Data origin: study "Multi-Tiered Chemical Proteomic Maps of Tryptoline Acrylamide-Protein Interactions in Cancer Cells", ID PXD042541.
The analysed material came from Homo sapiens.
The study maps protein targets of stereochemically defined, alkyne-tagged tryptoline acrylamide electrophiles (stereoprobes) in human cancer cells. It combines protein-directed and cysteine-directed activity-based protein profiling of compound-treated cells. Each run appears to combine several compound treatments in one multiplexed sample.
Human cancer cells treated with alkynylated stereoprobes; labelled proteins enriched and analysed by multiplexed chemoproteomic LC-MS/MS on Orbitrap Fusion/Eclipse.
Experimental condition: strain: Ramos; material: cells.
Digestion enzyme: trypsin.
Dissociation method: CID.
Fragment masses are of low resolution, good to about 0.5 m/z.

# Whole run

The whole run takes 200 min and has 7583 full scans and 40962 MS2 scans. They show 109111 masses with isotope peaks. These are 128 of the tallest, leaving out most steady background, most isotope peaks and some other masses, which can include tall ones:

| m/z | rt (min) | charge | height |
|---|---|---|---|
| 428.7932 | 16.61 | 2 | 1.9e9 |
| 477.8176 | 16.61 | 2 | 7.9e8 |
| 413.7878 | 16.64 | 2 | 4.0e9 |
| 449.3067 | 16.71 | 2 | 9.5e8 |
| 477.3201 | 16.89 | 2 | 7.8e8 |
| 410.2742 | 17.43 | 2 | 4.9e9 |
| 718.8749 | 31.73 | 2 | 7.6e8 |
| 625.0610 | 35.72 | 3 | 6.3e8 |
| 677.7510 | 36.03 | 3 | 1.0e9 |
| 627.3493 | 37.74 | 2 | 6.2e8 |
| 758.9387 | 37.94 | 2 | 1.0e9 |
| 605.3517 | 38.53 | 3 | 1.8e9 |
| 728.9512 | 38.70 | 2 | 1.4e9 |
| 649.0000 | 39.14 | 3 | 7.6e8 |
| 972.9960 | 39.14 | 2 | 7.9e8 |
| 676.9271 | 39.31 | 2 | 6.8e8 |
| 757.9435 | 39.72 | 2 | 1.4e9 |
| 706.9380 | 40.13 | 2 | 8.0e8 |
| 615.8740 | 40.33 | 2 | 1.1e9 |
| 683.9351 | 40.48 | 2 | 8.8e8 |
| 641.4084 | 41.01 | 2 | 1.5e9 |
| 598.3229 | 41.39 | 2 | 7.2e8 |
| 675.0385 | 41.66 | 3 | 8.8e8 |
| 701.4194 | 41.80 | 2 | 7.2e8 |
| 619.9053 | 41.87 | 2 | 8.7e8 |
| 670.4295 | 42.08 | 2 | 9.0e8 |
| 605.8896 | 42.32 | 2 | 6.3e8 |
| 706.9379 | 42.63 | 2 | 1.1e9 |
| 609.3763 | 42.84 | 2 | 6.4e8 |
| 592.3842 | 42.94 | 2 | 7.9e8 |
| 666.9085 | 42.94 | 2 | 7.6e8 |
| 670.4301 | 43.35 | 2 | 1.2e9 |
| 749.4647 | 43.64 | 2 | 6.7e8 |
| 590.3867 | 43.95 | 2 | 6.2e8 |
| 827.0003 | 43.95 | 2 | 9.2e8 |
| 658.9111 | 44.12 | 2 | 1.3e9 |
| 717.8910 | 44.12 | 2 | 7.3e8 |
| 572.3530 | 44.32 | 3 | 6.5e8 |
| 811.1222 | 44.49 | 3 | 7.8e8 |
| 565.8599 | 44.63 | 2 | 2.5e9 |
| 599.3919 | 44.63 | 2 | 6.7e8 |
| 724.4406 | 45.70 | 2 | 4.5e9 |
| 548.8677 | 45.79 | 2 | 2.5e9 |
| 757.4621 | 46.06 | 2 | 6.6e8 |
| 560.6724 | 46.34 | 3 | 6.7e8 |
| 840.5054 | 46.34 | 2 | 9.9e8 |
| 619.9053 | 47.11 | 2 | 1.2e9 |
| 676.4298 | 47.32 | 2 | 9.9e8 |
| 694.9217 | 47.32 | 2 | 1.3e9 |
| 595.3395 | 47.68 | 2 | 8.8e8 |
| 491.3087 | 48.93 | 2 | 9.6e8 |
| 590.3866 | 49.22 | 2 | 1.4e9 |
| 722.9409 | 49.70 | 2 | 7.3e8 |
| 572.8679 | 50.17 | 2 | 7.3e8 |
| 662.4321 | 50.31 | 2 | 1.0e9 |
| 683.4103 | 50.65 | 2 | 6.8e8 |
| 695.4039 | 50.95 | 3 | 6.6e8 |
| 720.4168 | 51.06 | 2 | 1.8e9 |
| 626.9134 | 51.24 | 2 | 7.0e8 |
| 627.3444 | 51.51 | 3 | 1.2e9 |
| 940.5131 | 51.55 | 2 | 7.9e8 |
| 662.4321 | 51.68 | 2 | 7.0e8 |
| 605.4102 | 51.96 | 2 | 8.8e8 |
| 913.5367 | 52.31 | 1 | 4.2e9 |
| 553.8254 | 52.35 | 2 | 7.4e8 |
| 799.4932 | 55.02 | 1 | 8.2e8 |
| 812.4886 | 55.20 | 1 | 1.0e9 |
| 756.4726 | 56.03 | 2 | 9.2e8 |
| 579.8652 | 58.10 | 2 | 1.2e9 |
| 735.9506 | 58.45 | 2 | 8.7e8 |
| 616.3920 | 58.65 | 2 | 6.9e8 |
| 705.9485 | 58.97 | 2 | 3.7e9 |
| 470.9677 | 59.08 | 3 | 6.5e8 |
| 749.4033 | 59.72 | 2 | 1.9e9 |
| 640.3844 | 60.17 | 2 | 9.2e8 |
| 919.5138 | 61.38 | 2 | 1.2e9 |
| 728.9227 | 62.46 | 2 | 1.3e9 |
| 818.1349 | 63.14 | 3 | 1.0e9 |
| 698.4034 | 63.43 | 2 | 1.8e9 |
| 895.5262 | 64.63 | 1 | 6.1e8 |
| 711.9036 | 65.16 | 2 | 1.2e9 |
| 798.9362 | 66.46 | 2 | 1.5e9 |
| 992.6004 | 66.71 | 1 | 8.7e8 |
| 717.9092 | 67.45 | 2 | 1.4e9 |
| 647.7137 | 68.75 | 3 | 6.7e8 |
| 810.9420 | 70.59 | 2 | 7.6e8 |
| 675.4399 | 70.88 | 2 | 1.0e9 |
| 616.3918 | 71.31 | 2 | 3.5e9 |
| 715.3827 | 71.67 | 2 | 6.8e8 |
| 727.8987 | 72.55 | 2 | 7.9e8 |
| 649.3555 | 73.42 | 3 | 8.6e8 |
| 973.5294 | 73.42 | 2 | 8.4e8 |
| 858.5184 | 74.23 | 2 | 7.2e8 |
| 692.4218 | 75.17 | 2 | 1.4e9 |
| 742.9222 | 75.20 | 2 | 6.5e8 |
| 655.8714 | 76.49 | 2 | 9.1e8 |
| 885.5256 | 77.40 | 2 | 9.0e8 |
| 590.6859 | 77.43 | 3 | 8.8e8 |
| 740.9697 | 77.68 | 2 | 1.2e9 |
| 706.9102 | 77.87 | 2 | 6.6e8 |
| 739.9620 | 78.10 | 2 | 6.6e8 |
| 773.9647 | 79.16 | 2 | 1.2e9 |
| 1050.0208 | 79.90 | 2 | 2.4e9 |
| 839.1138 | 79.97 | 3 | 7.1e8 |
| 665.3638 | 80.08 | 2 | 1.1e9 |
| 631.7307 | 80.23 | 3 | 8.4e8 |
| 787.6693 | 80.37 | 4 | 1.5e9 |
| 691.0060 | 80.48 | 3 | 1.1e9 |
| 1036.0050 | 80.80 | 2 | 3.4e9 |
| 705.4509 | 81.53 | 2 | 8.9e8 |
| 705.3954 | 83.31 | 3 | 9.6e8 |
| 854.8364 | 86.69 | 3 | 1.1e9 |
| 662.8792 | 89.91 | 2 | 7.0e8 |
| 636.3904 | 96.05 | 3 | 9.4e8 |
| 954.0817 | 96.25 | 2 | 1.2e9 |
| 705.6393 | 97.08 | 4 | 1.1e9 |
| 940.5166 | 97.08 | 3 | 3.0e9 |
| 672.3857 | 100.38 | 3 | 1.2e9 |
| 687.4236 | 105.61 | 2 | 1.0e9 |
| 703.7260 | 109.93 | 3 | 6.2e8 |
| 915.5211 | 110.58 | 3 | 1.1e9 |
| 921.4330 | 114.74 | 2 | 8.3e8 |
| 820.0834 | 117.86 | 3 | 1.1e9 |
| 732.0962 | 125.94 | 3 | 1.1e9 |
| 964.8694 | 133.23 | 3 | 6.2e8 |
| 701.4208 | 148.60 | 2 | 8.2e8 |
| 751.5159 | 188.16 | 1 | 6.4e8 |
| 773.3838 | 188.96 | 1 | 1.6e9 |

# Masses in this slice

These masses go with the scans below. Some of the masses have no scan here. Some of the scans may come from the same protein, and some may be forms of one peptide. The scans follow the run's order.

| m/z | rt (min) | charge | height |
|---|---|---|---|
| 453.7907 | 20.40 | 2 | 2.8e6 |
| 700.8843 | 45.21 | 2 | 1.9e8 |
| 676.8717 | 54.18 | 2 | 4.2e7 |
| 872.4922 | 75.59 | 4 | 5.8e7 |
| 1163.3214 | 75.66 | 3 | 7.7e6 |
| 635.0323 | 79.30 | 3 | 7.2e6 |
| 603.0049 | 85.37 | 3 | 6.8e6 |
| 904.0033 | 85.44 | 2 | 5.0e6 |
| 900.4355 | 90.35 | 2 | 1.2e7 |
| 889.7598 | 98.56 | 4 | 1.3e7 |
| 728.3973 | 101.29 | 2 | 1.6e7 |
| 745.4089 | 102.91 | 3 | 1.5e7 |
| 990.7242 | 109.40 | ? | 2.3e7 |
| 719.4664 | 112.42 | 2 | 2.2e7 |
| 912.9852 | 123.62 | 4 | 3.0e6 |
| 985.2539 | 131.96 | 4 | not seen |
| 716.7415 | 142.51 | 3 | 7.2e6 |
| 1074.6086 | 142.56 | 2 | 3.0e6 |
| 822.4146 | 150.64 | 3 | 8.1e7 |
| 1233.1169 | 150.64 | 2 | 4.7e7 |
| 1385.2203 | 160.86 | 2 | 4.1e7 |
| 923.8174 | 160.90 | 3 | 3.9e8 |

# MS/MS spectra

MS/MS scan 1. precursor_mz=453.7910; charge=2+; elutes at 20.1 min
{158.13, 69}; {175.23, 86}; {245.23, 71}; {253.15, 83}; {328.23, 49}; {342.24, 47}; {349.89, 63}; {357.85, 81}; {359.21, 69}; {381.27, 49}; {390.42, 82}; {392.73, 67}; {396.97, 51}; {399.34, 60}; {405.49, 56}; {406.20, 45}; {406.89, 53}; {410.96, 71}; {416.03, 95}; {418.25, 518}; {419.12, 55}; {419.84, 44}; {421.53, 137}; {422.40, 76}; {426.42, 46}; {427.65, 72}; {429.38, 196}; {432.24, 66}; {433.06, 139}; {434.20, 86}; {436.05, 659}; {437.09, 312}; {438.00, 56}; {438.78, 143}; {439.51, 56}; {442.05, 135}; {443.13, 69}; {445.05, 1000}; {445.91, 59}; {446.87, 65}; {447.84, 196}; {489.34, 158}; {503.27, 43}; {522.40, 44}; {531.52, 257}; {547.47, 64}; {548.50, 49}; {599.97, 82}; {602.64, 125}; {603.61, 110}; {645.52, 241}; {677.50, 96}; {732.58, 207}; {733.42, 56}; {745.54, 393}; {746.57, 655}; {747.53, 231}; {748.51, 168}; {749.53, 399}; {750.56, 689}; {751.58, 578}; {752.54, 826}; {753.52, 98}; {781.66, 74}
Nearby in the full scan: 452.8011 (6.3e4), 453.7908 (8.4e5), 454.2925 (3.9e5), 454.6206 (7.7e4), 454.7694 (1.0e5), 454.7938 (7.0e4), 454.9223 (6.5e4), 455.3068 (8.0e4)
Best match: unassigned

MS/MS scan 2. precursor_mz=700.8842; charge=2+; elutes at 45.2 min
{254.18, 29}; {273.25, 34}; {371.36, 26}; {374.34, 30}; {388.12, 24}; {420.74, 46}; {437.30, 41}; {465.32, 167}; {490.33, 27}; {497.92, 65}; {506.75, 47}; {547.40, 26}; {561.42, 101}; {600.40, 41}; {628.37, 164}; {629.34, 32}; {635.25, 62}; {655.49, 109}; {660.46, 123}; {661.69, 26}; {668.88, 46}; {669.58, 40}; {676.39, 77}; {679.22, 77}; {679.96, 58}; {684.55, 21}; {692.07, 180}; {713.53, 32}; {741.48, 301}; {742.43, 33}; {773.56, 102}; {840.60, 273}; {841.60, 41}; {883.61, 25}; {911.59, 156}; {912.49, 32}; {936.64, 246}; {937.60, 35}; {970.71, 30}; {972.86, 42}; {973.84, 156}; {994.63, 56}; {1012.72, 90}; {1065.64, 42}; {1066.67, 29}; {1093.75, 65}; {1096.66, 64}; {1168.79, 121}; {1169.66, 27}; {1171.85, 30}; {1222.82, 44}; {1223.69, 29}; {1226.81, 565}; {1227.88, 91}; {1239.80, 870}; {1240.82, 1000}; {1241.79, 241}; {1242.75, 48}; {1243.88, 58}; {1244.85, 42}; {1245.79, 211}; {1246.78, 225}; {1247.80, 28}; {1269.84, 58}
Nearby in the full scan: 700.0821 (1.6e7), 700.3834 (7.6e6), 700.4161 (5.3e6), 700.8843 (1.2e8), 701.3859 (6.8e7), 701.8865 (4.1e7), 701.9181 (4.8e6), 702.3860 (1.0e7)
Best match: [+304.2071]-C[+57.0215]YIVATVDR
Confidence: near certain, 99%
Other contenders: none
Marked peaks:
{254.18, 29} "none"; {273.25, 34} "y2-17"; {371.36, 26} "y3-18"; {374.34, 30} "none"; {388.12, 24} "none"; {420.74, 46} "none"; {437.30, 41} "a1"; {465.32, 167} "b1"; {490.33, 27} "y4"; {497.92, 65} "none"; {506.75, 47} "none"; {547.40, 26} "none"; {561.42, 101} "y5"; {600.40, 41} "a2"; {628.37, 164} "b2"; {629.34, 32} "b2+i"; {635.25, 62} "none"; {655.49, 109} "none"; {660.46, 123} "y6"; {661.69, 26} "none"; {668.88, 46} "none"; {669.58, 40} "none"; {676.39, 77} "none"; {679.22, 77} "none"; {679.96, 58} "none"; {684.55, 21} "none"; {692.07, 180} "prec-18(2+)"; {713.53, 32} "a3"; {741.48, 301} "b3"; {742.43, 33} "b3+i"; {773.56, 102} "y7"; {840.60, 273} "b4"; {841.60, 41} "b4+i"; {883.61, 25} "a5"; {911.59, 156} "b5"; {912.49, 32} "b5+i"; {936.64, 246} "y8"; {937.60, 35} "y8+i"; {970.71, 30} "none"; {972.86, 42} "none"; {973.84, 156} "none"; {994.63, 56} "b6-18"; {1012.72, 90} "b6"; {1065.64, 42} "none"; {1066.67, 29} "none"; {1093.75, 65} "b7-18"; {1096.66, 64} "none"; {1168.79, 121} "none"; {1169.66, 27} "none"; {1171.85, 30} "none"; {1222.82, 44} "none"; {1223.69, 29} "none"; {1226.81, 565} "b8"; {1227.88, 91} "b8+i"; {1239.80, 870} "none"; {1240.82, 1000} "none"; {1241.79, 241} "none"; {1242.75, 48} "none"; {1243.88, 58} "none"; {1244.85, 42} "none"; {1245.79, 211} "none"; {1246.78, 225} "none"; {1247.80, 28} "none"; {1269.84, 58} "none"

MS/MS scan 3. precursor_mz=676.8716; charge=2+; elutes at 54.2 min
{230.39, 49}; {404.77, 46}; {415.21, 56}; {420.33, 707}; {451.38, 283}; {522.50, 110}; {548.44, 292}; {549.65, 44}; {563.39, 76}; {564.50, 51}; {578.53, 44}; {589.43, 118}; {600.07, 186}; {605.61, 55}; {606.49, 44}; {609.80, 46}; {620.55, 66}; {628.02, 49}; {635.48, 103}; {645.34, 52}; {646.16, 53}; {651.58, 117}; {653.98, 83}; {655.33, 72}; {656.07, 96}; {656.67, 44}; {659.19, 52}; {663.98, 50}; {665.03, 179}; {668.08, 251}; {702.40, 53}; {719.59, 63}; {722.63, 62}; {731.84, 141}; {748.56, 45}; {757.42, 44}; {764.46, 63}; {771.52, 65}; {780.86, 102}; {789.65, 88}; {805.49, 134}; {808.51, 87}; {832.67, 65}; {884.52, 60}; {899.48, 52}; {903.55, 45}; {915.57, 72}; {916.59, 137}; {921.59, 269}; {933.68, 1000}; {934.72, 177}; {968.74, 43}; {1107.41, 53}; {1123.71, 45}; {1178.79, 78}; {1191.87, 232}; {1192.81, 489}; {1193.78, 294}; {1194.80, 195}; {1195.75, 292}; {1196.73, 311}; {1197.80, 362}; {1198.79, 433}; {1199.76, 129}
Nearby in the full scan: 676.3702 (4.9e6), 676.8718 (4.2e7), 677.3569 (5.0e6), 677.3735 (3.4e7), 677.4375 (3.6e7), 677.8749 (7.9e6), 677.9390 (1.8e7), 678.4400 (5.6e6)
Best match: [+304.2071]-DQPYLWAR
Confidence: near certain, 99%
Other contenders: none
Marked peaks:
{230.39, 49} "none"; {404.77, 46} "none"; {415.21, 56} "y3-17"; {420.33, 707} "b1"; {451.38, 283} "none"; {522.50, 110} "none"; {548.44, 292} "b2"; {549.65, 44} "none"; {563.39, 76} "none"; {564.50, 51} "none"; {578.53, 44} "none"; {589.43, 118} "none"; {600.07, 186} "none"; {605.61, 55} "none"; {606.49, 44} "none"; {609.80, 46} "none"; {620.55, 66} "none"; {628.02, 49} "none"; {635.48, 103} "none"; {645.34, 52} "b3"; {646.16, 53} "none"; {651.58, 117} "none"; {653.98, 83} "none"; {655.33, 72} "none"; {656.07, 96} "none"; {656.67, 44} "none"; {659.19, 52} "none"; {663.98, 50} "none"; {665.03, 179} "none"; {668.08, 251} "prec-18(2+)"; {702.40, 53} "none"; {719.59, 63} "none"; {722.63, 62} "none"; {731.84, 141} "none"; {748.56, 45} "none"; {757.42, 44} "none"; {764.46, 63} "none"; {771.52, 65} "none"; {780.86, 102} "none"; {789.65, 88} "none"; {805.49, 134} "y6"; {808.51, 87} "b4"; {832.67, 65} "none"; {884.52, 60} "none"; {899.48, 52} "none"; {903.55, 45} "b5-18"; {915.57, 72} "y7-18"; {916.59, 137} "y7-17"; {921.59, 269} "b5"; {933.68, 1000} "y7"; {934.72, 177} "y7+i"; {968.74, 43} "none"; {1107.41, 53} "none"; {1123.71, 45} "none"; {1178.79, 78} "b7"; {1191.87, 232} "none"; {1192.81, 489} "none"; {1193.78, 294} "none"; {1194.80, 195} "none"; {1195.75, 292} "none"; {1196.73, 311} "none"; {1197.80, 362} "none"; {1198.79, 433} "none"; {1199.76, 129} "none"

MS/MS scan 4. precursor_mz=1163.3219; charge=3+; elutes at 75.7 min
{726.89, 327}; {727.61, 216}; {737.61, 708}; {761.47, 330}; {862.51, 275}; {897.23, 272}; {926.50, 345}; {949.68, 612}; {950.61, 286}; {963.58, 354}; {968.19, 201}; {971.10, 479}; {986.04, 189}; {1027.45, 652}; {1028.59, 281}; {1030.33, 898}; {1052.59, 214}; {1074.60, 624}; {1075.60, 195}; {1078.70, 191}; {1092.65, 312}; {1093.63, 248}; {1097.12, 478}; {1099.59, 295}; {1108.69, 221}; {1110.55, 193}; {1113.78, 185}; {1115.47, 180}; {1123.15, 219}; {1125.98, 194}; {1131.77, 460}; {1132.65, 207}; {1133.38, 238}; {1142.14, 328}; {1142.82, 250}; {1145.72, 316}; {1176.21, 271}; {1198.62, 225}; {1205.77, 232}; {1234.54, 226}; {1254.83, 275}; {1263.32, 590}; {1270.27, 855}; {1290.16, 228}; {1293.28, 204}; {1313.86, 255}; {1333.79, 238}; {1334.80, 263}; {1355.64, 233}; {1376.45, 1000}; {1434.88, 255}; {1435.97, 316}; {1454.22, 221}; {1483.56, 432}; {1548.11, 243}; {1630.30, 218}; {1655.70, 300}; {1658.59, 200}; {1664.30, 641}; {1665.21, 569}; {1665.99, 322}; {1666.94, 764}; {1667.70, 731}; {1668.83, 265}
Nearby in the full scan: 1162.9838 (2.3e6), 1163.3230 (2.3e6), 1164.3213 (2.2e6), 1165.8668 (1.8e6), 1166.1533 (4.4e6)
Best match: [+304.2071]-K[+304.2071]PDAK[+304.2071]PEN[+0.9840]FITQIETTPTETASR
Confidence: very likely, 85%
Other contenders: none
Marked peaks:
{726.89, 327} "none"; {727.61, 216} "none"; {737.61, 708} "b1"; {761.47, 330} "y7"; {862.51, 275} "y8"; {897.23, 272} "none"; {926.50, 345} "none"; {949.68, 612} "b3"; {950.61, 286} "b3+i"; {963.58, 354} "y9"; {968.19, 201} "none"; {971.10, 479} "b9(2+)"; {986.04, 189} "none"; {1027.45, 652} "none"; {1028.59, 281} "none"; {1030.33, 898} "none"; {1052.59, 214} "none"; {1074.60, 624} "none"; {1075.60, 195} "none"; {1078.70, 191} "none"; {1092.65, 312} "y10"; {1093.63, 248} "y10+i"; {1097.12, 478} "none"; {1099.59, 295} "none"; {1108.69, 221} "none"; {1110.55, 193} "none"; {1113.78, 185} "none"; {1115.47, 180} "none"; {1123.15, 219} "none"; {1125.98, 194} "none"; {1131.77, 460} "none"; {1132.65, 207} "none"; {1133.38, 238} "b12-18(2+)"; {1142.14, 328} "b12(2+)"; {1142.82, 250} "none"; {1145.72, 316} "none"; {1176.21, 271} "none"; {1198.62, 225} "none"; {1205.77, 232} "y11"; {1234.54, 226} "none"; {1254.83, 275} "none"; {1263.32, 590} "b14(2+)"; {1270.27, 855} "y20(2+)"; {1290.16, 228} "none"; {1293.28, 204} "none"; {1313.86, 255} "b15(2+)"; {1333.79, 238} "y12"; {1334.80, 263} "none"; {1355.64, 233} "none"; {1376.45, 1000} "y22(2+)"; {1434.88, 255} "y13"; {1435.97, 316} "b5-17"; {1454.22, 221} "none"; {1483.56, 432} "none"; {1548.11, 243} "none"; {1630.30, 218} "none"; {1655.70, 300} "none"; {1658.59, 200} "none"; {1664.30, 641} "none"; {1665.21, 569} "none"; {1665.99, 322} "none"; {1666.94, 764} "none"; {1667.70, 731} "none"; {1668.83, 265} "none"

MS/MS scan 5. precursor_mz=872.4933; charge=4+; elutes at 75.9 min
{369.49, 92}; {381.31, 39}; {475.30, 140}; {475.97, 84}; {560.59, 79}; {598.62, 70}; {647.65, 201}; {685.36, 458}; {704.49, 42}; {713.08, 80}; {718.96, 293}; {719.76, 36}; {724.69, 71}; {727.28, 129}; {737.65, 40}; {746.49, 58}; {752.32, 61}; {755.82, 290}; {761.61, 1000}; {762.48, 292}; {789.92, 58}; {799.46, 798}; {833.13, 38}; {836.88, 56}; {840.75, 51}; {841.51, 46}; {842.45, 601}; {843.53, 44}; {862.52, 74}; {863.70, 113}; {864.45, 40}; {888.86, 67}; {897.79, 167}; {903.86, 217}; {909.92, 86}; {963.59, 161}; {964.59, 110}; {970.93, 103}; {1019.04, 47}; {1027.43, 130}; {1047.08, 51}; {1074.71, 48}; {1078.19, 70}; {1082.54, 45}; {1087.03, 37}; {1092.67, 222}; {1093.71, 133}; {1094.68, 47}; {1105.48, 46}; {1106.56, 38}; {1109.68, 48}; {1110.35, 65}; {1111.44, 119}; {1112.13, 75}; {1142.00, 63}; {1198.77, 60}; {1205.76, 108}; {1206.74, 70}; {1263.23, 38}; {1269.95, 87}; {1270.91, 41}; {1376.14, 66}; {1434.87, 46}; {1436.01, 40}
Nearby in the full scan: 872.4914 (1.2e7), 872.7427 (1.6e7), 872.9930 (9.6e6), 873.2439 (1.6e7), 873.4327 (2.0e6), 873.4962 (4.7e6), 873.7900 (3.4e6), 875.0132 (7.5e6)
Compared with scan 4, this peptide measures about 1.00 Da lighter. The peaks in common include that scan's y7, y8, y9, y10, y11, y13, y20(2+) and y22(2+).
Best match: [+304.2071]-K[+304.2071]PDAK[+304.2071]PENFITQIETTPTETASR
Confidence: near certain, 99%
Other contenders: none
Marked peaks:
{369.49, 92} "b1(2+)"; {381.31, 39} "y7(2+)"; {475.30, 140} "b3(2+)"; {475.97, 84} "none"; {560.59, 79} "none"; {598.62, 70} "none"; {647.65, 201} "none"; {685.36, 458} "b10(3+)"; {704.49, 42} "none"; {713.08, 80} "none"; {718.96, 293} "b11(3+)"; {719.76, 36} "none"; {724.69, 71} "none"; {727.28, 129} "b5(2+)"; {737.65, 40} "b1"; {746.49, 58} "none"; {752.32, 61} "none"; {755.82, 290} "none"; {761.61, 1000} "y7"; {762.48, 292} "y7+i"; {789.92, 58} "none"; {799.46, 798} "b13(3+)"; {833.13, 38} "none"; {836.88, 56} "none"; {840.75, 51} "none"; {841.51, 46} "none"; {842.45, 601} "b14(3+)"; {843.53, 44} "none"; {862.52, 74} "y8"; {863.70, 113} "none"; {864.45, 40} "none"; {888.86, 67} "none"; {897.79, 167} "none"; {903.86, 217} "none"; {909.92, 86} "b16(3+)"; {963.59, 161} "y9"; {964.59, 110} "y9+i"; {970.93, 103} "b9(2+)"; {1019.04, 47} "none"; {1027.43, 130} "b10(2+)"; {1047.08, 51} "none"; {1074.71, 48} "y10-18"; {1078.19, 70} "none"; {1082.54, 45} "none"; {1087.03, 37} "none"; {1092.67, 222} "y10"; {1093.71, 133} "y10+i"; {1094.68, 47} "none"; {1105.48, 46} "none"; {1106.56, 38} "none"; {1109.68, 48} "none"; {1110.35, 65} "none"; {1111.44, 119} "none"; {1112.13, 75} "none"; {1142.00, 63} "b12(2+)"; {1198.77, 60} "none"; {1205.76, 108} "y11"; {1206.74, 70} "y11+i"; {1263.23, 38} "none"; {1269.95, 87} "y20(2+)"; {1270.91, 41} "none"; {1376.14, 66} "y22(2+)"; {1434.87, 46} "y13"; {1436.01, 40} "none"

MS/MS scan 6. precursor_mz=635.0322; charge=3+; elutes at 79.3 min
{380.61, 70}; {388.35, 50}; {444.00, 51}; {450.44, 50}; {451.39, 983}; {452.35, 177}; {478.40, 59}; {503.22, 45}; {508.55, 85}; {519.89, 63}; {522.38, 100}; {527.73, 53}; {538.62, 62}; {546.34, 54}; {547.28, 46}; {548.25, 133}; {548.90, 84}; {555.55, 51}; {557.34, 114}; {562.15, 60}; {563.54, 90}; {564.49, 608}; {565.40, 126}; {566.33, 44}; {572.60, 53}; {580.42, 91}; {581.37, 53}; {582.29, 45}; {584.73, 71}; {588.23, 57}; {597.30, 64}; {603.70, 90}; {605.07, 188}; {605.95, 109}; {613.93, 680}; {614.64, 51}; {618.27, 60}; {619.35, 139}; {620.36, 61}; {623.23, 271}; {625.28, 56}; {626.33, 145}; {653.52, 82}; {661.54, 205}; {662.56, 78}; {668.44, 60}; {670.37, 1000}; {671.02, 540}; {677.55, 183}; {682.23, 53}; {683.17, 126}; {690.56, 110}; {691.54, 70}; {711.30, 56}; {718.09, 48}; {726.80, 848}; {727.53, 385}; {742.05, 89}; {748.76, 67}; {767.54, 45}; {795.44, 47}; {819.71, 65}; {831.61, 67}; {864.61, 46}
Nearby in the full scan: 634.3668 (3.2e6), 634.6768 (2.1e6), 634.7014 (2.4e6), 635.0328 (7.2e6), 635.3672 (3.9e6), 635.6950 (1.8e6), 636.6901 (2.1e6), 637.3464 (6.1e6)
Best match: [+304.2071]-EMSGSTSELLIK[+304.2071]
Confidence: likely, 70%
Other contenders: none
Marked peaks:
{380.61, 70} "none"; {388.35, 50} "none"; {444.00, 51} "none"; {450.44, 50} "none"; {451.39, 983} "y1"; {452.35, 177} "y1+i"; {478.40, 59} "none"; {503.22, 45} "none"; {508.55, 85} "none"; {519.89, 63} "none"; {522.38, 100} "none"; {527.73, 53} "none"; {538.62, 62} "none"; {546.34, 54} "none"; {547.28, 46} "none"; {548.25, 133} "none"; {548.90, 84} "none"; {555.55, 51} "none"; {557.34, 114} "b8(2+)"; {562.15, 60} "none"; {563.54, 90} "none"; {564.49, 608} "y2"; {565.40, 126} "none"; {566.33, 44} "none"; {572.60, 53} "none"; {580.42, 91} "none"; {581.37, 53} "none"; {582.29, 45} "none"; {584.73, 71} "none"; {588.23, 57} "none"; {597.30, 64} "none"; {603.70, 90} "none"; {605.07, 188} "b9-18(2+)"; {605.95, 109} "none"; {613.93, 680} "b9(2+)"; {614.64, 51} "none"; {618.27, 60} "none"; {619.35, 139} "none"; {620.36, 61} "none"; {623.23, 271} "none"; {625.28, 56} "none"; {626.33, 145} "y9(2+)"; {653.52, 82} "none"; {661.54, 205} "none"; {662.56, 78} "none"; {668.44, 60} "none"; {670.37, 1000} "b10(2+) or y10(2+)"; {671.02, 540} "none"; {677.55, 183} "y3"; {682.23, 53} "none"; {683.17, 126} "none"; {690.56, 110} "none"; {691.54, 70} "none"; {711.30, 56} "none"; {718.09, 48} "none"; {726.80, 848} "b11(2+)"; {727.53, 385} "none"; {742.05, 89} "none"; {748.76, 67} "none"; {767.54, 45} "none"; {795.44, 47} "none"; {819.71, 65} "none"; {831.61, 67} "none"; {864.61, 46} "none"

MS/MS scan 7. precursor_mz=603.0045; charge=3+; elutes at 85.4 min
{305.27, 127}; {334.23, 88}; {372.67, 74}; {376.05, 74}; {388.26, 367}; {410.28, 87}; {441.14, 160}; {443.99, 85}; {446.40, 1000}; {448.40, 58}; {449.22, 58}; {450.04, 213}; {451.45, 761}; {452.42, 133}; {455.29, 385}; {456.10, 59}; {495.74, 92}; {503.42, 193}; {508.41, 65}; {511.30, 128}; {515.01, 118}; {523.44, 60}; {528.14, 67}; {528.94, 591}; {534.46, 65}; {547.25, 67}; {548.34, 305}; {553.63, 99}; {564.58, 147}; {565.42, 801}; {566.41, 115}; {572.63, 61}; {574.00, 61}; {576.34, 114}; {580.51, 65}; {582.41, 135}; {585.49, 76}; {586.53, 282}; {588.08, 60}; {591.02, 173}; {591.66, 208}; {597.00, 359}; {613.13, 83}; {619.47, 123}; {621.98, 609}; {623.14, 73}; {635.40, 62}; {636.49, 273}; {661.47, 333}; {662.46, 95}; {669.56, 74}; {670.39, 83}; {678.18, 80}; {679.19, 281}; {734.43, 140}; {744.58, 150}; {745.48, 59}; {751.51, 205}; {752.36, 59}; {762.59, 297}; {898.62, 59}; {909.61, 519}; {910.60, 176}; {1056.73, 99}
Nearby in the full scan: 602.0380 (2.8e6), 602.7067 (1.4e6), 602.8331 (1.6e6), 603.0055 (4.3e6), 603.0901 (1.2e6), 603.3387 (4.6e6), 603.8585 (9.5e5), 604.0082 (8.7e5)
Best match: [+304.2071]-QDITFFDANK[+304.2071]
Confidence: near certain, 99%
Other contenders: none
Marked peaks:
{305.27, 127} "none"; {334.23, 88} "none"; {372.67, 74} "none"; {376.05, 74} "none"; {388.26, 367} "none"; {410.28, 87} "none"; {441.14, 160} "none"; {443.99, 85} "none"; {446.40, 1000} "b5-18(2+)"; {448.40, 58} "none"; {449.22, 58} "none"; {450.04, 213} "y5(2+)"; {451.45, 761} "y1"; {452.42, 133} "y1+i"; {455.29, 385} "b5(2+)"; {456.10, 59} "none"; {495.74, 92} "none"; {503.42, 193} "none"; {508.41, 65} "none"; {511.30, 128} "none"; {515.01, 118} "none"; {523.44, 60} "y6(2+)"; {528.14, 67} "none"; {528.94, 591} "b6(2+)"; {534.46, 65} "none"; {547.25, 67} "none"; {548.34, 305} "b2"; {553.63, 99} "none"; {564.58, 147} "none"; {565.42, 801} "y2"; {566.41, 115} "y2+i"; {572.63, 61} "none"; {574.00, 61} "y7(2+)"; {576.34, 114} "none"; {580.51, 65} "none"; {582.41, 135} "none"; {585.49, 76} "none"; {586.53, 282} "b7(2+)"; {588.08, 60} "none"; {591.02, 173} "none"; {591.66, 208} "none"; {597.00, 359} "prec-18(3+)"; {613.13, 83} "b8-18(2+)"; {619.47, 123} "y3-17"; {621.98, 609} "b8(2+)"; {623.14, 73} "none"; {635.40, 62} "none"; {636.49, 273} "y3"; {661.47, 333} "b3"; {662.46, 95} "b3+i"; {669.56, 74} "none"; {670.39, 83} "none"; {678.18, 80} "none"; {679.19, 281} "b9(2+) or y9-18(2+)"; {734.43, 140} "y4-17 or a4"; {744.58, 150} "b4-18"; {745.48, 59} "none"; {751.51, 205} "y4"; {752.36, 59} "y4+i"; {762.59, 297} "b4"; {898.62, 59} "y5"; {909.61, 519} "b5"; {910.60, 176} "b5+i"; {1056.73, 99} "b6"

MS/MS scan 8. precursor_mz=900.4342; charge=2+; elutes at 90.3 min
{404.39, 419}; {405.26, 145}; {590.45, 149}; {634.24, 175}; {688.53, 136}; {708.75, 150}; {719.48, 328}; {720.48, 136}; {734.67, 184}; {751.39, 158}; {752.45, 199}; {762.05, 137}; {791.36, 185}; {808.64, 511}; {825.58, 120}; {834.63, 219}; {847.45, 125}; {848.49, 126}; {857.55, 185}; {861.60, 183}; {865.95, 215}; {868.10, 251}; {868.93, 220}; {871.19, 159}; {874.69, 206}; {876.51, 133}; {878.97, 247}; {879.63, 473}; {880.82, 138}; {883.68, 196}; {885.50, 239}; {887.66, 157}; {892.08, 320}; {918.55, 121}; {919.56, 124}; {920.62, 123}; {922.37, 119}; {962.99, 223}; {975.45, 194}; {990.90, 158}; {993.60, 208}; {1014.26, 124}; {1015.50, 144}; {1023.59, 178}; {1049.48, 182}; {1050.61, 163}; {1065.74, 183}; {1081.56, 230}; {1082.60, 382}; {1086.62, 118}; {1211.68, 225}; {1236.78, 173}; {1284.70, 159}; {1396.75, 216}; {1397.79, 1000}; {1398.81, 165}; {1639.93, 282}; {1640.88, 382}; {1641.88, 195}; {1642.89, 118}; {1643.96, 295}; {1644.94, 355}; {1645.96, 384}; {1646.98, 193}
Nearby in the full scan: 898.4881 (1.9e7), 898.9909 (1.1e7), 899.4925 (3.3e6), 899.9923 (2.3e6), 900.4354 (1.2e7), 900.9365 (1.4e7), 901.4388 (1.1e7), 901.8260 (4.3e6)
Best match: [+304.2071]-VWEAQMWTC[+57.0215]ER
Confidence: very likely, 90%
Other contenders: none
Marked peaks:
{404.39, 419} "b1"; {405.26, 145} "b1+i"; {590.45, 149} "b2"; {634.24, 175} "none"; {688.53, 136} "none"; {708.75, 150} "none"; {719.48, 328} "b3"; {720.48, 136} "b3+i"; {734.67, 184} "none"; {751.39, 158} "y5"; {752.45, 199} "none"; {762.05, 137} "none"; {791.36, 185} "none"; {808.64, 511} "none"; {825.58, 120} "none"; {834.63, 219} "none"; {847.45, 125} "none"; {848.49, 126} "none"; {857.55, 185} "none"; {861.60, 183} "none"; {865.95, 215} "none"; {868.10, 251} "none"; {868.93, 220} "none"; {871.19, 159} "none"; {874.69, 206} "none"; {876.51, 133} "none"; {878.97, 247} "none"; {879.63, 473} "none"; {880.82, 138} "none"; {883.68, 196} "none"; {885.50, 239} "none"; {887.66, 157} "none"; {892.08, 320} "none"; {918.55, 121} "b5"; {919.56, 124} "none"; {920.62, 123} "none"; {922.37, 119} "none"; {962.99, 223} "none"; {975.45, 194} "none"; {990.90, 158} "none"; {993.60, 208} "none"; {1014.26, 124} "none"; {1015.50, 144} "none"; {1023.59, 178} "none"; {1049.48, 182} "b6"; {1050.61, 163} "none"; {1065.74, 183} "none"; {1081.56, 230} "y8"; {1082.60, 382} "none"; {1086.62, 118} "none"; {1211.68, 225} "none"; {1236.78, 173} "none"; {1284.70, 159} "none"; {1396.75, 216} "y10"; {1397.79, 1000} "none"; {1398.81, 165} "none"; {1639.93, 282} "none"; {1640.88, 382} "none"; {1641.88, 195} "none"; {1642.89, 118} "none"; {1643.96, 295} "none"; {1644.94, 355} "none"; {1645.96, 384} "none"; {1646.98, 193} "none"

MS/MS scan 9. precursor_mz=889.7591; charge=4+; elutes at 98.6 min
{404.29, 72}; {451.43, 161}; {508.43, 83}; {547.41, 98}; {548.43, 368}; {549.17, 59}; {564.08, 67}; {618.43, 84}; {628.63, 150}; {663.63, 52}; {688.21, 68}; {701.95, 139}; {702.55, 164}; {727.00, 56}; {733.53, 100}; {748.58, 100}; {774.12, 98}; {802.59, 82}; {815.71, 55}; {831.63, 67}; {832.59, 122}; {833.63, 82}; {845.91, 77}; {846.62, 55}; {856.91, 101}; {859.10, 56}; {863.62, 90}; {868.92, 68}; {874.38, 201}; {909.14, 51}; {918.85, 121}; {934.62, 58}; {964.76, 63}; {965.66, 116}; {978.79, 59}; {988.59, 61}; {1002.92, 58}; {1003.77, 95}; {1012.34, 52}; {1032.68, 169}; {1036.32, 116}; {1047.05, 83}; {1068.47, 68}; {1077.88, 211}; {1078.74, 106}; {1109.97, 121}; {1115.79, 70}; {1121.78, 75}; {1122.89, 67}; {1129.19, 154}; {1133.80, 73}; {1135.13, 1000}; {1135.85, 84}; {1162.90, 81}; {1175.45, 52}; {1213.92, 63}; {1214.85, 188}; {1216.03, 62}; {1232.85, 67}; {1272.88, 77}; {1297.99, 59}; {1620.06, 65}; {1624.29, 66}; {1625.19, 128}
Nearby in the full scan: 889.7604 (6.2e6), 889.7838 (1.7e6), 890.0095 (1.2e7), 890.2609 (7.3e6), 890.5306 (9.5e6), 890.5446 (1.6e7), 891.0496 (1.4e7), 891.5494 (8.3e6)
Best match: [+304.2071]-IK[+304.2071]IYEFPETDDEEENK[+304.2071]LVK[+304.2071]
Confidence: near certain, 99%
Other contenders: none
Marked peaks:
{404.29, 72} "none"; {451.43, 161} "y1"; {508.43, 83} "none"; {547.41, 98} "none"; {548.43, 368} "y4(2+)"; {549.17, 59} "none"; {564.08, 67} "b4(2+)"; {618.43, 84} "none"; {628.63, 150} "b5(2+)"; {663.63, 52} "y3"; {688.21, 68} "none"; {701.95, 139} "b6(2+)"; {702.55, 164} "none"; {727.00, 56} "none"; {733.53, 100} "none"; {748.58, 100} "none"; {774.12, 98} "none"; {802.59, 82} "none"; {815.71, 55} "none"; {831.63, 67} "none"; {832.59, 122} "b2-18"; {833.63, 82} "b2-18+i"; {845.91, 77} "none"; {846.62, 55} "none"; {856.91, 101} "none"; {859.10, 56} "none"; {863.62, 90} "none"; {868.92, 68} "none"; {874.38, 201} "none"; {909.14, 51} "none"; {918.85, 121} "none"; {934.62, 58} "none"; {964.76, 63} "y11(2+)"; {965.66, 116} "none"; {978.79, 59} "none"; {988.59, 61} "none"; {1002.92, 58} "none"; {1003.77, 95} "none"; {1012.34, 52} "none"; {1032.68, 169} "none"; {1036.32, 116} "b12-18(2+) or b18(3+)"; {1047.05, 83} "y18(3+)"; {1068.47, 68} "none"; {1077.88, 211} "y13(2+) or y4-18"; {1078.74, 106} "none"; {1109.97, 121} "b13(2+)"; {1115.79, 70} "none"; {1121.78, 75} "none"; {1122.89, 67} "none"; {1129.19, 154} "none"; {1133.80, 73} "none"; {1135.13, 1000} "none"; {1135.85, 84} "none"; {1162.90, 81} "none"; {1175.45, 52} "none"; {1213.92, 63} "none"; {1214.85, 188} "none"; {1216.03, 62} "none"; {1232.85, 67} "none"; {1272.88, 77} "none"; {1297.99, 59} "none"; {1620.06, 65} "none"; {1624.29, 66} "none"; {1625.19, 128} "none"

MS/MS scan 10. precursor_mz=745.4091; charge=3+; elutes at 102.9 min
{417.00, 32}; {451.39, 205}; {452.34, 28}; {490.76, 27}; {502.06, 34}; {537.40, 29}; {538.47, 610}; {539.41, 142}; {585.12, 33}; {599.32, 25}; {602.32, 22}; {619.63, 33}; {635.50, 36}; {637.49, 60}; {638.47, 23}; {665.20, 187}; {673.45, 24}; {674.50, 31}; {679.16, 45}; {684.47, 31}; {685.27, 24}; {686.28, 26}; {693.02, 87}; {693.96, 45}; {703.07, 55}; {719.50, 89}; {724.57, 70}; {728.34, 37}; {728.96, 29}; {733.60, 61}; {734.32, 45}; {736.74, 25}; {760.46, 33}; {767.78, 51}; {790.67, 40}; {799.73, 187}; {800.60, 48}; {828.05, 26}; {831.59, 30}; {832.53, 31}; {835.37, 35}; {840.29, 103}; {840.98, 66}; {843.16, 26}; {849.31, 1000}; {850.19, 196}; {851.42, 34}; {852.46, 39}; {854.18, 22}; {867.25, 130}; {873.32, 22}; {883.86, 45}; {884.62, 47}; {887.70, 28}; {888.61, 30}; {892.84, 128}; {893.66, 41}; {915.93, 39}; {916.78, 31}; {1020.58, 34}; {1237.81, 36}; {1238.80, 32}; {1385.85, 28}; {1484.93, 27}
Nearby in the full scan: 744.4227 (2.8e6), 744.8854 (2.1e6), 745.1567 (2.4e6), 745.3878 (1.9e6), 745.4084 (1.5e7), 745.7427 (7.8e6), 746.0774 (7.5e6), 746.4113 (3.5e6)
Best match: DLDEVLQTHSVFVNVSK[+304.2071]
Confidence: toss-up, 40%
Other contenders: none
Marked peaks:
{417.00, 32} "none"; {451.39, 205} "y1"; {452.34, 28} "y1+i"; {490.76, 27} "none"; {502.06, 34} "none"; {537.40, 29} "none"; {538.47, 610} "y2"; {539.41, 142} "y2+i"; {585.12, 33} "none"; {599.32, 25} "none"; {602.32, 22} "none"; {619.63, 33} "none"; {635.50, 36} "none"; {637.49, 60} "y3"; {638.47, 23} "y3+i"; {665.20, 187} "none"; {673.45, 24} "none"; {674.50, 31} "none"; {679.16, 45} "none"; {684.47, 31} "none"; {685.27, 24} "none"; {686.28, 26} "none"; {693.02, 87} "b12(2+)"; {693.96, 45} "none"; {703.07, 55} "none"; {719.50, 89} "none"; {724.57, 70} "none"; {728.34, 37} "none"; {728.96, 29} "none"; {733.60, 61} "none"; {734.32, 45} "none"; {736.74, 25} "none"; {760.46, 33} "none"; {767.78, 51} "none"; {790.67, 40} "none"; {799.73, 187} "b14(2+)"; {800.60, 48} "none"; {828.05, 26} "none"; {831.59, 30} "none"; {832.53, 31} "none"; {835.37, 35} "none"; {840.29, 103} "b15-18(2+)"; {840.98, 66} "none"; {843.16, 26} "none"; {849.31, 1000} "b15(2+)"; {850.19, 196} "none"; {851.42, 34} "none"; {852.46, 39} "none"; {854.18, 22} "none"; {867.25, 130} "none"; {873.32, 22} "none"; {883.86, 45} "none"; {884.62, 47} "none"; {887.70, 28} "none"; {888.61, 30} "none"; {892.84, 128} "b16(2+)"; {893.66, 41} "none"; {915.93, 39} "none"; {916.78, 31} "none"; {1020.58, 34} "none"; {1237.81, 36} "b11"; {1238.80, 32} "b11+i"; {1385.85, 28} "none"; {1484.93, 27} "none"

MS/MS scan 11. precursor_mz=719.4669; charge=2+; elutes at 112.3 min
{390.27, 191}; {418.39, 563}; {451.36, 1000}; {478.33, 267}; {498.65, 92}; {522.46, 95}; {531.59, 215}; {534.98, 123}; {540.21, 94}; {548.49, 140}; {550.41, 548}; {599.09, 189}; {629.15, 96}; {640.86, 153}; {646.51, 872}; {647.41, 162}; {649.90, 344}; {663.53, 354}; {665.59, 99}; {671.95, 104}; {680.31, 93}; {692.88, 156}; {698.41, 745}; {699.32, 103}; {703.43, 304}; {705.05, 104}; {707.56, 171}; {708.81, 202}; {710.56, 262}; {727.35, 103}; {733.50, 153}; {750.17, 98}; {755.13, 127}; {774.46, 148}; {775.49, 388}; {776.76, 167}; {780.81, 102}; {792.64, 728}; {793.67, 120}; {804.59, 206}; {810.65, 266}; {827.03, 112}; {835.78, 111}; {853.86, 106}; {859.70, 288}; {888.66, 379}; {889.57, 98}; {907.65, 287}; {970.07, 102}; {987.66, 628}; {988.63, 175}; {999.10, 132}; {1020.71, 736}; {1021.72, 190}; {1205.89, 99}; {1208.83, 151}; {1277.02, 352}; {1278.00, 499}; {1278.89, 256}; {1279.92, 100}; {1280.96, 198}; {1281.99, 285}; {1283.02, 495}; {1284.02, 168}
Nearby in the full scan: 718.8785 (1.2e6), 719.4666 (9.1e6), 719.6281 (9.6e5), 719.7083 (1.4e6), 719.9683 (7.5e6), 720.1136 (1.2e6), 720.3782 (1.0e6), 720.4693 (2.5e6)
Best match: [+304.2071]-ILDELVK[+304.2071]
Confidence: near certain, 99%
Other contenders: none
Marked peaks:
{390.27, 191} "none"; {418.39, 563} "b1"; {451.36, 1000} "y1"; {478.33, 267} "none"; {498.65, 92} "none"; {522.46, 95} "none"; {531.59, 215} "b2"; {534.98, 123} "none"; {540.21, 94} "none"; {548.49, 140} "none"; {550.41, 548} "y2"; {599.09, 189} "none"; {629.15, 96} "none"; {640.86, 153} "none"; {646.51, 872} "b3"; {647.41, 162} "b3+i"; {649.90, 344} "none"; {663.53, 354} "y3"; {665.59, 99} "none"; {671.95, 104} "none"; {680.31, 93} "none"; {692.88, 156} "none"; {698.41, 745} "none"; {699.32, 103} "none"; {703.43, 304} "none"; {705.05, 104} "none"; {707.56, 171} "none"; {708.81, 202} "none"; {710.56, 262} "prec-18(2+)"; {727.35, 103} "none"; {733.50, 153} "none"; {750.17, 98} "none"; {755.13, 127} "none"; {774.46, 148} "none"; {775.49, 388} "b4"; {776.76, 167} "none"; {780.81, 102} "none"; {792.64, 728} "y4"; {793.67, 120} "y4+i"; {804.59, 206} "none"; {810.65, 266} "none"; {827.03, 112} "none"; {835.78, 111} "none"; {853.86, 106} "none"; {859.70, 288} "none"; {888.66, 379} "b5"; {889.57, 98} "none"; {907.65, 287} "y5"; {970.07, 102} "none"; {987.66, 628} "b6"; {988.63, 175} "b6+i"; {999.10, 132} "none"; {1020.71, 736} "y6"; {1021.72, 190} "y6+i"; {1205.89, 99} "none"; {1208.83, 151} "none"; {1277.02, 352} "none"; {1278.00, 499} "none"; {1278.89, 256} "none"; {1279.92, 100} "none"; {1280.96, 198} "none"; {1281.99, 285} "none"; {1283.02, 495} "none"; {1284.02, 168} "none"

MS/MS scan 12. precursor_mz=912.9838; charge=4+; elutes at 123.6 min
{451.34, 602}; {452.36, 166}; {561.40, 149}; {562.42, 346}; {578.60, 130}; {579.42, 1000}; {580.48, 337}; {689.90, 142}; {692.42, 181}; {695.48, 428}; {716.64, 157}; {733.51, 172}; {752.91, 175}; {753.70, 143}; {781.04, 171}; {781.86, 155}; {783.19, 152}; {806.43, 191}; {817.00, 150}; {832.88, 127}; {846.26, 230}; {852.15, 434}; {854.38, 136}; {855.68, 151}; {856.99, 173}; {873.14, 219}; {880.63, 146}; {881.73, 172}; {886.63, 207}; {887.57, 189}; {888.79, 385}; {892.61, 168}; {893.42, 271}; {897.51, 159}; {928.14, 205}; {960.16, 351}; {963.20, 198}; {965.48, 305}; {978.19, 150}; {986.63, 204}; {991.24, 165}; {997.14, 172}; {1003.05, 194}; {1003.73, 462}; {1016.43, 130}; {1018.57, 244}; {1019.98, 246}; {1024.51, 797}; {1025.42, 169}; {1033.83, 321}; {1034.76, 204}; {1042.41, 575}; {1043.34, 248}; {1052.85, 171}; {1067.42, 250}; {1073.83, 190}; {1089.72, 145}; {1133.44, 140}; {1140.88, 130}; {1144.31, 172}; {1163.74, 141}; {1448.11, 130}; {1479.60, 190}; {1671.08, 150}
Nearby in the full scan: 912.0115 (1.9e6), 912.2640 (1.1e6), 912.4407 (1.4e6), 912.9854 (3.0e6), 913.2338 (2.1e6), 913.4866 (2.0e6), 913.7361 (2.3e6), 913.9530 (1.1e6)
Best match: unassigned

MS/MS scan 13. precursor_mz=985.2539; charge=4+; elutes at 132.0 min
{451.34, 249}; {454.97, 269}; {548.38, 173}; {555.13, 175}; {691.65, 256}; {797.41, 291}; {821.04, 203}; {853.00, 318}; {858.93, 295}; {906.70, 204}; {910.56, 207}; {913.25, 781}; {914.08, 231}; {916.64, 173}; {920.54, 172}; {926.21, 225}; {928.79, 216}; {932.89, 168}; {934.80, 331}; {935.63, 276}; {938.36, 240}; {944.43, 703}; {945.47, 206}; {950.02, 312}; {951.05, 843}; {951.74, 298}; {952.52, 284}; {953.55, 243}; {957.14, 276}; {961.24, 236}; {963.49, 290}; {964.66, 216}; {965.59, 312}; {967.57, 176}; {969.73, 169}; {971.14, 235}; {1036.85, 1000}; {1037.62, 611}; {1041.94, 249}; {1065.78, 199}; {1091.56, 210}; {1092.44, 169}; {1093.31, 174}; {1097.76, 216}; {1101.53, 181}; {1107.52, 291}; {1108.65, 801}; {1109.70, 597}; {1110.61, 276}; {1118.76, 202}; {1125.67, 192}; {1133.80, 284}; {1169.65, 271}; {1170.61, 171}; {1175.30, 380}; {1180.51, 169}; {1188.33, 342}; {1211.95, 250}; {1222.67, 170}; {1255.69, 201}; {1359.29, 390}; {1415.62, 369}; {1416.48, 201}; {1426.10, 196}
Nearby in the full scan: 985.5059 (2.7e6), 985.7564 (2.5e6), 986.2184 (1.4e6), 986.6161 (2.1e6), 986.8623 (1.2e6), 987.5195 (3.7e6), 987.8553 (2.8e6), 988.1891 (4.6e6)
Best match: not identified

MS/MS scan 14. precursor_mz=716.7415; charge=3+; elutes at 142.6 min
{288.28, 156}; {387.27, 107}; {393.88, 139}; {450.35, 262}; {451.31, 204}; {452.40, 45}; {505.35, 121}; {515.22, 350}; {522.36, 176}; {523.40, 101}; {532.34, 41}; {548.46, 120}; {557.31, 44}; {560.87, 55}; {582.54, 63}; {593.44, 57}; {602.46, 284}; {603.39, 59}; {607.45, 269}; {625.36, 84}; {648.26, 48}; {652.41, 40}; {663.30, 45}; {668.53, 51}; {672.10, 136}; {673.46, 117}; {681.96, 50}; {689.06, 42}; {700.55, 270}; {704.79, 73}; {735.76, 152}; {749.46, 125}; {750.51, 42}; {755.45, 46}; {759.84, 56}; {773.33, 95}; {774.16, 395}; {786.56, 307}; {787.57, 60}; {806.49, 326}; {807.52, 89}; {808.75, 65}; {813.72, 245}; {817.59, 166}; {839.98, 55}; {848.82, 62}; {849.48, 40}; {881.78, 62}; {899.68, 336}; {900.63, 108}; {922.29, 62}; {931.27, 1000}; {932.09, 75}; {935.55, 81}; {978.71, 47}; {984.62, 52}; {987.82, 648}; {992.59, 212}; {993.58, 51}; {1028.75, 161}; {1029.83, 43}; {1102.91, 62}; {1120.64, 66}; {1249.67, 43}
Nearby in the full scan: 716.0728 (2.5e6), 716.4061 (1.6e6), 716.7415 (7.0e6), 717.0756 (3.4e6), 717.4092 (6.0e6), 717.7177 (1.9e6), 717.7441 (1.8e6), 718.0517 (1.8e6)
Best match: [+304.2071]-SLPALIEQGEGFSQVLR
Confidence: near certain, 99%
Other contenders: none
Marked peaks:
{288.28, 156} "y2"; {387.27, 107} "y3"; {393.88, 139} "b5(2+)"; {450.35, 262} "b6(2+)"; {451.31, 204} "none"; {452.40, 45} "none"; {505.35, 121} "b2"; {515.22, 350} "y4 or b7(2+)"; {522.36, 176} "none"; {523.40, 101} "none"; {532.34, 41} "none"; {548.46, 120} "none"; {557.31, 44} "none"; {560.87, 55} "y10(2+)"; {582.54, 63} "none"; {593.44, 57} "none"; {602.46, 284} "y5 or b3"; {603.39, 59} "none"; {607.45, 269} "b9(2+)"; {625.36, 84} "y11(2+)"; {648.26, 48} "none"; {652.41, 40} "none"; {663.30, 45} "none"; {668.53, 51} "none"; {672.10, 136} "b10(2+)"; {673.46, 117} "b4"; {681.96, 50} "y12(2+)"; {689.06, 42} "none"; {700.55, 270} "b11(2+)"; {704.79, 73} "none"; {735.76, 152} "none"; {749.46, 125} "y6"; {750.51, 42} "y6+i"; {755.45, 46} "none"; {759.84, 56} "none"; {773.33, 95} "none"; {774.16, 395} "y14(2+) or b12(2+)"; {786.56, 307} "b5"; {787.57, 60} "b5+i"; {806.49, 326} "y7"; {807.52, 89} "y7+i"; {808.75, 65} "none"; {813.72, 245} "y15-18(2+)"; {817.59, 166} "b13(2+)"; {839.98, 55} "none"; {848.82, 62} "none"; {849.48, 40} "none"; {881.78, 62} "none"; {899.68, 336} "b6"; {900.63, 108} "b6+i"; {922.29, 62} "none"; {931.27, 1000} "b15(2+)"; {932.09, 75} "none"; {935.55, 81} "y8"; {978.71, 47} "b16-18(2+)"; {984.62, 52} "none"; {987.82, 648} "b16(2+)"; {992.59, 212} "y9"; {993.58, 51} "y9+i"; {1028.75, 161} "b7"; {1029.83, 43} "b7+i"; {1102.91, 62} "none"; {1120.64, 66} "y10"; {1249.67, 43} "y11"

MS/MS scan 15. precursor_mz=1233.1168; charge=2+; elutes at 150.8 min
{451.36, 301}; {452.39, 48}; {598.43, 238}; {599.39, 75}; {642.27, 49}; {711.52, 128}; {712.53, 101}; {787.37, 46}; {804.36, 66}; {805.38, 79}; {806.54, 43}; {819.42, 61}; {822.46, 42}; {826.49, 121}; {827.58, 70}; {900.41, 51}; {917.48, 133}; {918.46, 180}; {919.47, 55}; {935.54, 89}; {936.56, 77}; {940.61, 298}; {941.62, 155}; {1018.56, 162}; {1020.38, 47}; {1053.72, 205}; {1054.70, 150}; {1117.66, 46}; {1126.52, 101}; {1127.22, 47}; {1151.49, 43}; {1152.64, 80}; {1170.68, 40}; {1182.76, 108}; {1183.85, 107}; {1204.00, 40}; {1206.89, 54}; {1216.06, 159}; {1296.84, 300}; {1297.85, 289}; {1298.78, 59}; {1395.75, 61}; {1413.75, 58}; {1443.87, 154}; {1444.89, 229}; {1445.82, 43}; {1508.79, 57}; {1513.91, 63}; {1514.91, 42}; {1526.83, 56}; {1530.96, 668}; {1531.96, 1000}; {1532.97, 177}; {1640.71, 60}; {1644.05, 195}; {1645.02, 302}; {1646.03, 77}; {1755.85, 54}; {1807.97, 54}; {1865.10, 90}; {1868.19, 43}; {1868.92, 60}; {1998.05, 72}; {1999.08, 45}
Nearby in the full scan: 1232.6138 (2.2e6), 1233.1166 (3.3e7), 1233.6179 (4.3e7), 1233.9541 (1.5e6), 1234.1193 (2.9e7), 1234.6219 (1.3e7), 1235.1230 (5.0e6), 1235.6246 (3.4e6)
Best match: VDTDGNGYISFNELNDLFK[+304.2071]
Confidence: near certain, 99%
Other contenders: none
Marked peaks:
{451.36, 301} "y1"; {452.39, 48} "y1+i"; {598.43, 238} "y2"; {599.39, 75} "y2+i"; {642.27, 49} "b7-17"; {711.52, 128} "y3"; {712.53, 101} "none"; {787.37, 46} "none"; {804.36, 66} "b8-18"; {805.38, 79} "b8-17"; {806.54, 43} "b8-17+i"; {819.42, 61} "none"; {822.46, 42} "b8"; {826.49, 121} "y4"; {827.58, 70} "y4+i"; {900.41, 51} "none"; {917.48, 133} "b9-18"; {918.46, 180} "b9-17"; {919.47, 55} "b9-17+i"; {935.54, 89} "b9"; {936.56, 77} "none"; {940.61, 298} "y5"; {941.62, 155} "y5+i"; {1018.56, 162} "none"; {1020.38, 47} "none"; {1053.72, 205} "y6"; {1054.70, 150} "y6+i"; {1117.66, 46} "none"; {1126.52, 101} "y17(2+)"; {1127.22, 47} "none"; {1151.49, 43} "b11-18"; {1152.64, 80} "b11-17"; {1170.68, 40} "none"; {1182.76, 108} "y7"; {1183.85, 107} "none"; {1204.00, 40} "none"; {1206.89, 54} "none"; {1216.06, 159} "none"; {1296.84, 300} "y8"; {1297.85, 289} "y8+i"; {1298.78, 59} "none"; {1395.75, 61} "b13-17"; {1413.75, 58} "none"; {1443.87, 154} "y9"; {1444.89, 229} "none"; {1445.82, 43} "none"; {1508.79, 57} "b14-17"; {1513.91, 63} "y10-17"; {1514.91, 42} "y10-17+i"; {1526.83, 56} "none"; {1530.96, 668} "y10"; {1531.96, 1000} "none"; {1532.97, 177} "none"; {1640.71, 60} "none"; {1644.05, 195} "y11"; {1645.02, 302} "none"; {1646.03, 77} "none"; {1755.85, 54} "none"; {1807.97, 54} "none"; {1865.10, 90} "none"; {1868.19, 43} "none"; {1868.92, 60} "none"; {1998.05, 72} "b18-17"; {1999.08, 45} "b18-17+i"

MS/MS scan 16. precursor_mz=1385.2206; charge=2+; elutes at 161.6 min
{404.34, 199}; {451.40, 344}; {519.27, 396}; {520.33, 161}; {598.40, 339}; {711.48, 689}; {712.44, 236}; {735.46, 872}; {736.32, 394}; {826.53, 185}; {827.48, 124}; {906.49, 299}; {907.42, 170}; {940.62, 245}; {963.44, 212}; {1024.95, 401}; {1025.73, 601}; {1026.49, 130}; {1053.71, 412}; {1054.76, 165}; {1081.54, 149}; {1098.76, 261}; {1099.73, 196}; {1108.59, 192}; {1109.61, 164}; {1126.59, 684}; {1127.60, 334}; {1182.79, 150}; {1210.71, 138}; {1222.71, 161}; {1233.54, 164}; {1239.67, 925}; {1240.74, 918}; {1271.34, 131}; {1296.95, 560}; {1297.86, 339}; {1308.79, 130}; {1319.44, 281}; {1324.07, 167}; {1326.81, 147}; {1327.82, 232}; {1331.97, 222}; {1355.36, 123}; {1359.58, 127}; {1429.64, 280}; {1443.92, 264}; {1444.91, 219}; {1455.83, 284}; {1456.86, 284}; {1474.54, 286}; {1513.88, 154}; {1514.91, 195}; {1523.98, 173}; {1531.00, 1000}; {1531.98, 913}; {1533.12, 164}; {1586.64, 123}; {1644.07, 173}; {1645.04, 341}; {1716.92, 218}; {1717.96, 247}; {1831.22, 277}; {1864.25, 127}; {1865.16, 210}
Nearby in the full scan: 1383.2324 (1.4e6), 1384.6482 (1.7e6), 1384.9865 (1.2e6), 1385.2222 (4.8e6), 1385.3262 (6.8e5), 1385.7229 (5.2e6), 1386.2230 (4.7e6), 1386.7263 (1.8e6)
Relative to scan 15, the neutral mass is about 304.21 Da heavier. Shared peaks include scan 15's y4, y5, y6, y7, y8, y9, y10 and y11. Moved by the same mass: that scan's b8 to 1126.59, b9 to 1239.67.
Best match: [+304.2071]-VDTDGNGYISFNELNDLFK[+304.2071]
Confidence: near certain, 99%
Other contenders: none
Marked peaks:
{404.34, 199} "b1"; {451.40, 344} "y1"; {519.27, 396} "b2"; {520.33, 161} "b2+i"; {598.40, 339} "y2"; {711.48, 689} "y3"; {712.44, 236} "y3+i"; {735.46, 872} "b4"; {736.32, 394} "b4+i"; {826.53, 185} "y4"; {827.48, 124} "y4+i"; {906.49, 299} "b6"; {907.42, 170} "b6+i"; {940.62, 245} "y5"; {963.44, 212} "b7"; {1024.95, 401} "none"; {1025.73, 601} "none"; {1026.49, 130} "none"; {1053.71, 412} "y6"; {1054.76, 165} "y6+i"; {1081.54, 149} "none"; {1098.76, 261} "none"; {1099.73, 196} "none"; {1108.59, 192} "b8-18"; {1109.61, 164} "none"; {1126.59, 684} "b8"; {1127.60, 334} "b8+i"; {1182.79, 150} "y7"; {1210.71, 138} "none"; {1222.71, 161} "b9-17"; {1233.54, 164} "none"; {1239.67, 925} "b9"; {1240.74, 918} "none"; {1271.34, 131} "none"; {1296.95, 560} "y8"; {1297.86, 339} "y8+i"; {1308.79, 130} "b10-18"; {1319.44, 281} "none"; {1324.07, 167} "none"; {1326.81, 147} "b10"; {1327.82, 232} "none"; {1331.97, 222} "none"; {1355.36, 123} "none"; {1359.58, 127} "none"; {1429.64, 280} "none"; {1443.92, 264} "y9"; {1444.91, 219} "y9+i"; {1455.83, 284} "b11-18"; {1456.86, 284} "none"; {1474.54, 286} "none"; {1513.88, 154} "y10-17"; {1514.91, 195} "none"; {1523.98, 173} "none"; {1531.00, 1000} "y10"; {1531.98, 913} "y10+i"; {1533.12, 164} "none"; {1586.64, 123} "none"; {1644.07, 173} "y11"; {1645.04, 341} "none"; {1716.92, 218} "b13"; {1717.96, 247} "b13+i"; {1831.22, 277} "none"; {1864.25, 127} "none"; {1865.16, 210} "none"

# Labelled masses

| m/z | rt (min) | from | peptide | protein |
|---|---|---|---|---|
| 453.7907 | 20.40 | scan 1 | unknown | - |
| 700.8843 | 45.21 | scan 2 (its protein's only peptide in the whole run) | [+304.2071]-C[+57.0215]YIVATVDR | FCF1 (rests on one peptide) |
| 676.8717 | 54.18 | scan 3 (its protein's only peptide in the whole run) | [+304.2071]-DQPYLWAR | RLIG1 (rests on one peptide) |
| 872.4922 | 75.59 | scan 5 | [+304.2071]-K[+304.2071]PDAK[+304.2071]PENFITQIETTPTETASR | NSL1 |
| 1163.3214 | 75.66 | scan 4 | [+304.2071]-K[+304.2071]PDAK[+304.2071]PEN[+0.9840]FITQIETTPTETASR | NSL1 |
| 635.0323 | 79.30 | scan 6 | [+304.2071]-EMSGSTSELLIK[+304.2071] (uncertain) | RAD18, if the peptide is right |
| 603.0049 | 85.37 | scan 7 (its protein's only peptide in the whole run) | [+304.2071]-QDITFFDANK[+304.2071] | ABCB8 (rests on one peptide) |
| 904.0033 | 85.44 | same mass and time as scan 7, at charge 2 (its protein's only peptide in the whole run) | [+304.2071]-QDITFFDANK[+304.2071] | ABCB8 (rests on one peptide) |
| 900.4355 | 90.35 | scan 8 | [+304.2071]-VWEAQMWTC[+57.0215]ER | AAAS |
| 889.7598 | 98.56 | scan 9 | [+304.2071]-IK[+304.2071]IYEFPETDDEEENK[+304.2071]LVK[+304.2071] | SEPTIN7 |
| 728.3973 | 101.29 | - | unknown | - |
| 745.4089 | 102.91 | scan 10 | DLDEVLQTHSVFVNVSK[+304.2071] (only a guess) | SBDS, if the peptide is right |
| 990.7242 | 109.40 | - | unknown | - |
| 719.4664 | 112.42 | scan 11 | [+304.2071]-ILDELVK[+304.2071] | RAD18 |
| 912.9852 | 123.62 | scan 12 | unknown | - |
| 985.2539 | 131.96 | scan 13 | unknown | - |
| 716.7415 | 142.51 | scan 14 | [+304.2071]-SLPALIEQGEGFSQVLR | NSL1 |
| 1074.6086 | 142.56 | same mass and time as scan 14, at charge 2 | [+304.2071]-SLPALIEQGEGFSQVLR | NSL1 |
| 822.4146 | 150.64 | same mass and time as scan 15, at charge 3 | VDTDGNGYISFNELNDLFK[+304.2071] | LCP1 |
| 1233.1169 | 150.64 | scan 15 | VDTDGNGYISFNELNDLFK[+304.2071] | LCP1 |
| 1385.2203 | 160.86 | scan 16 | [+304.2071]-VDTDGNGYISFNELNDLFK[+304.2071] | LCP1 |
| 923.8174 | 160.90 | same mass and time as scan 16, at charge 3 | [+304.2071]-VDTDGNGYISFNELNDLFK[+304.2071] | LCP1 |

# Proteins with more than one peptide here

- Scans 4, 5 and 14: 2 peptides of Kinetochore-associated protein NSL1 homolog (NSL1, Q96IY1). These scans cover residues 190-206 and 227-249 of its 281 residues.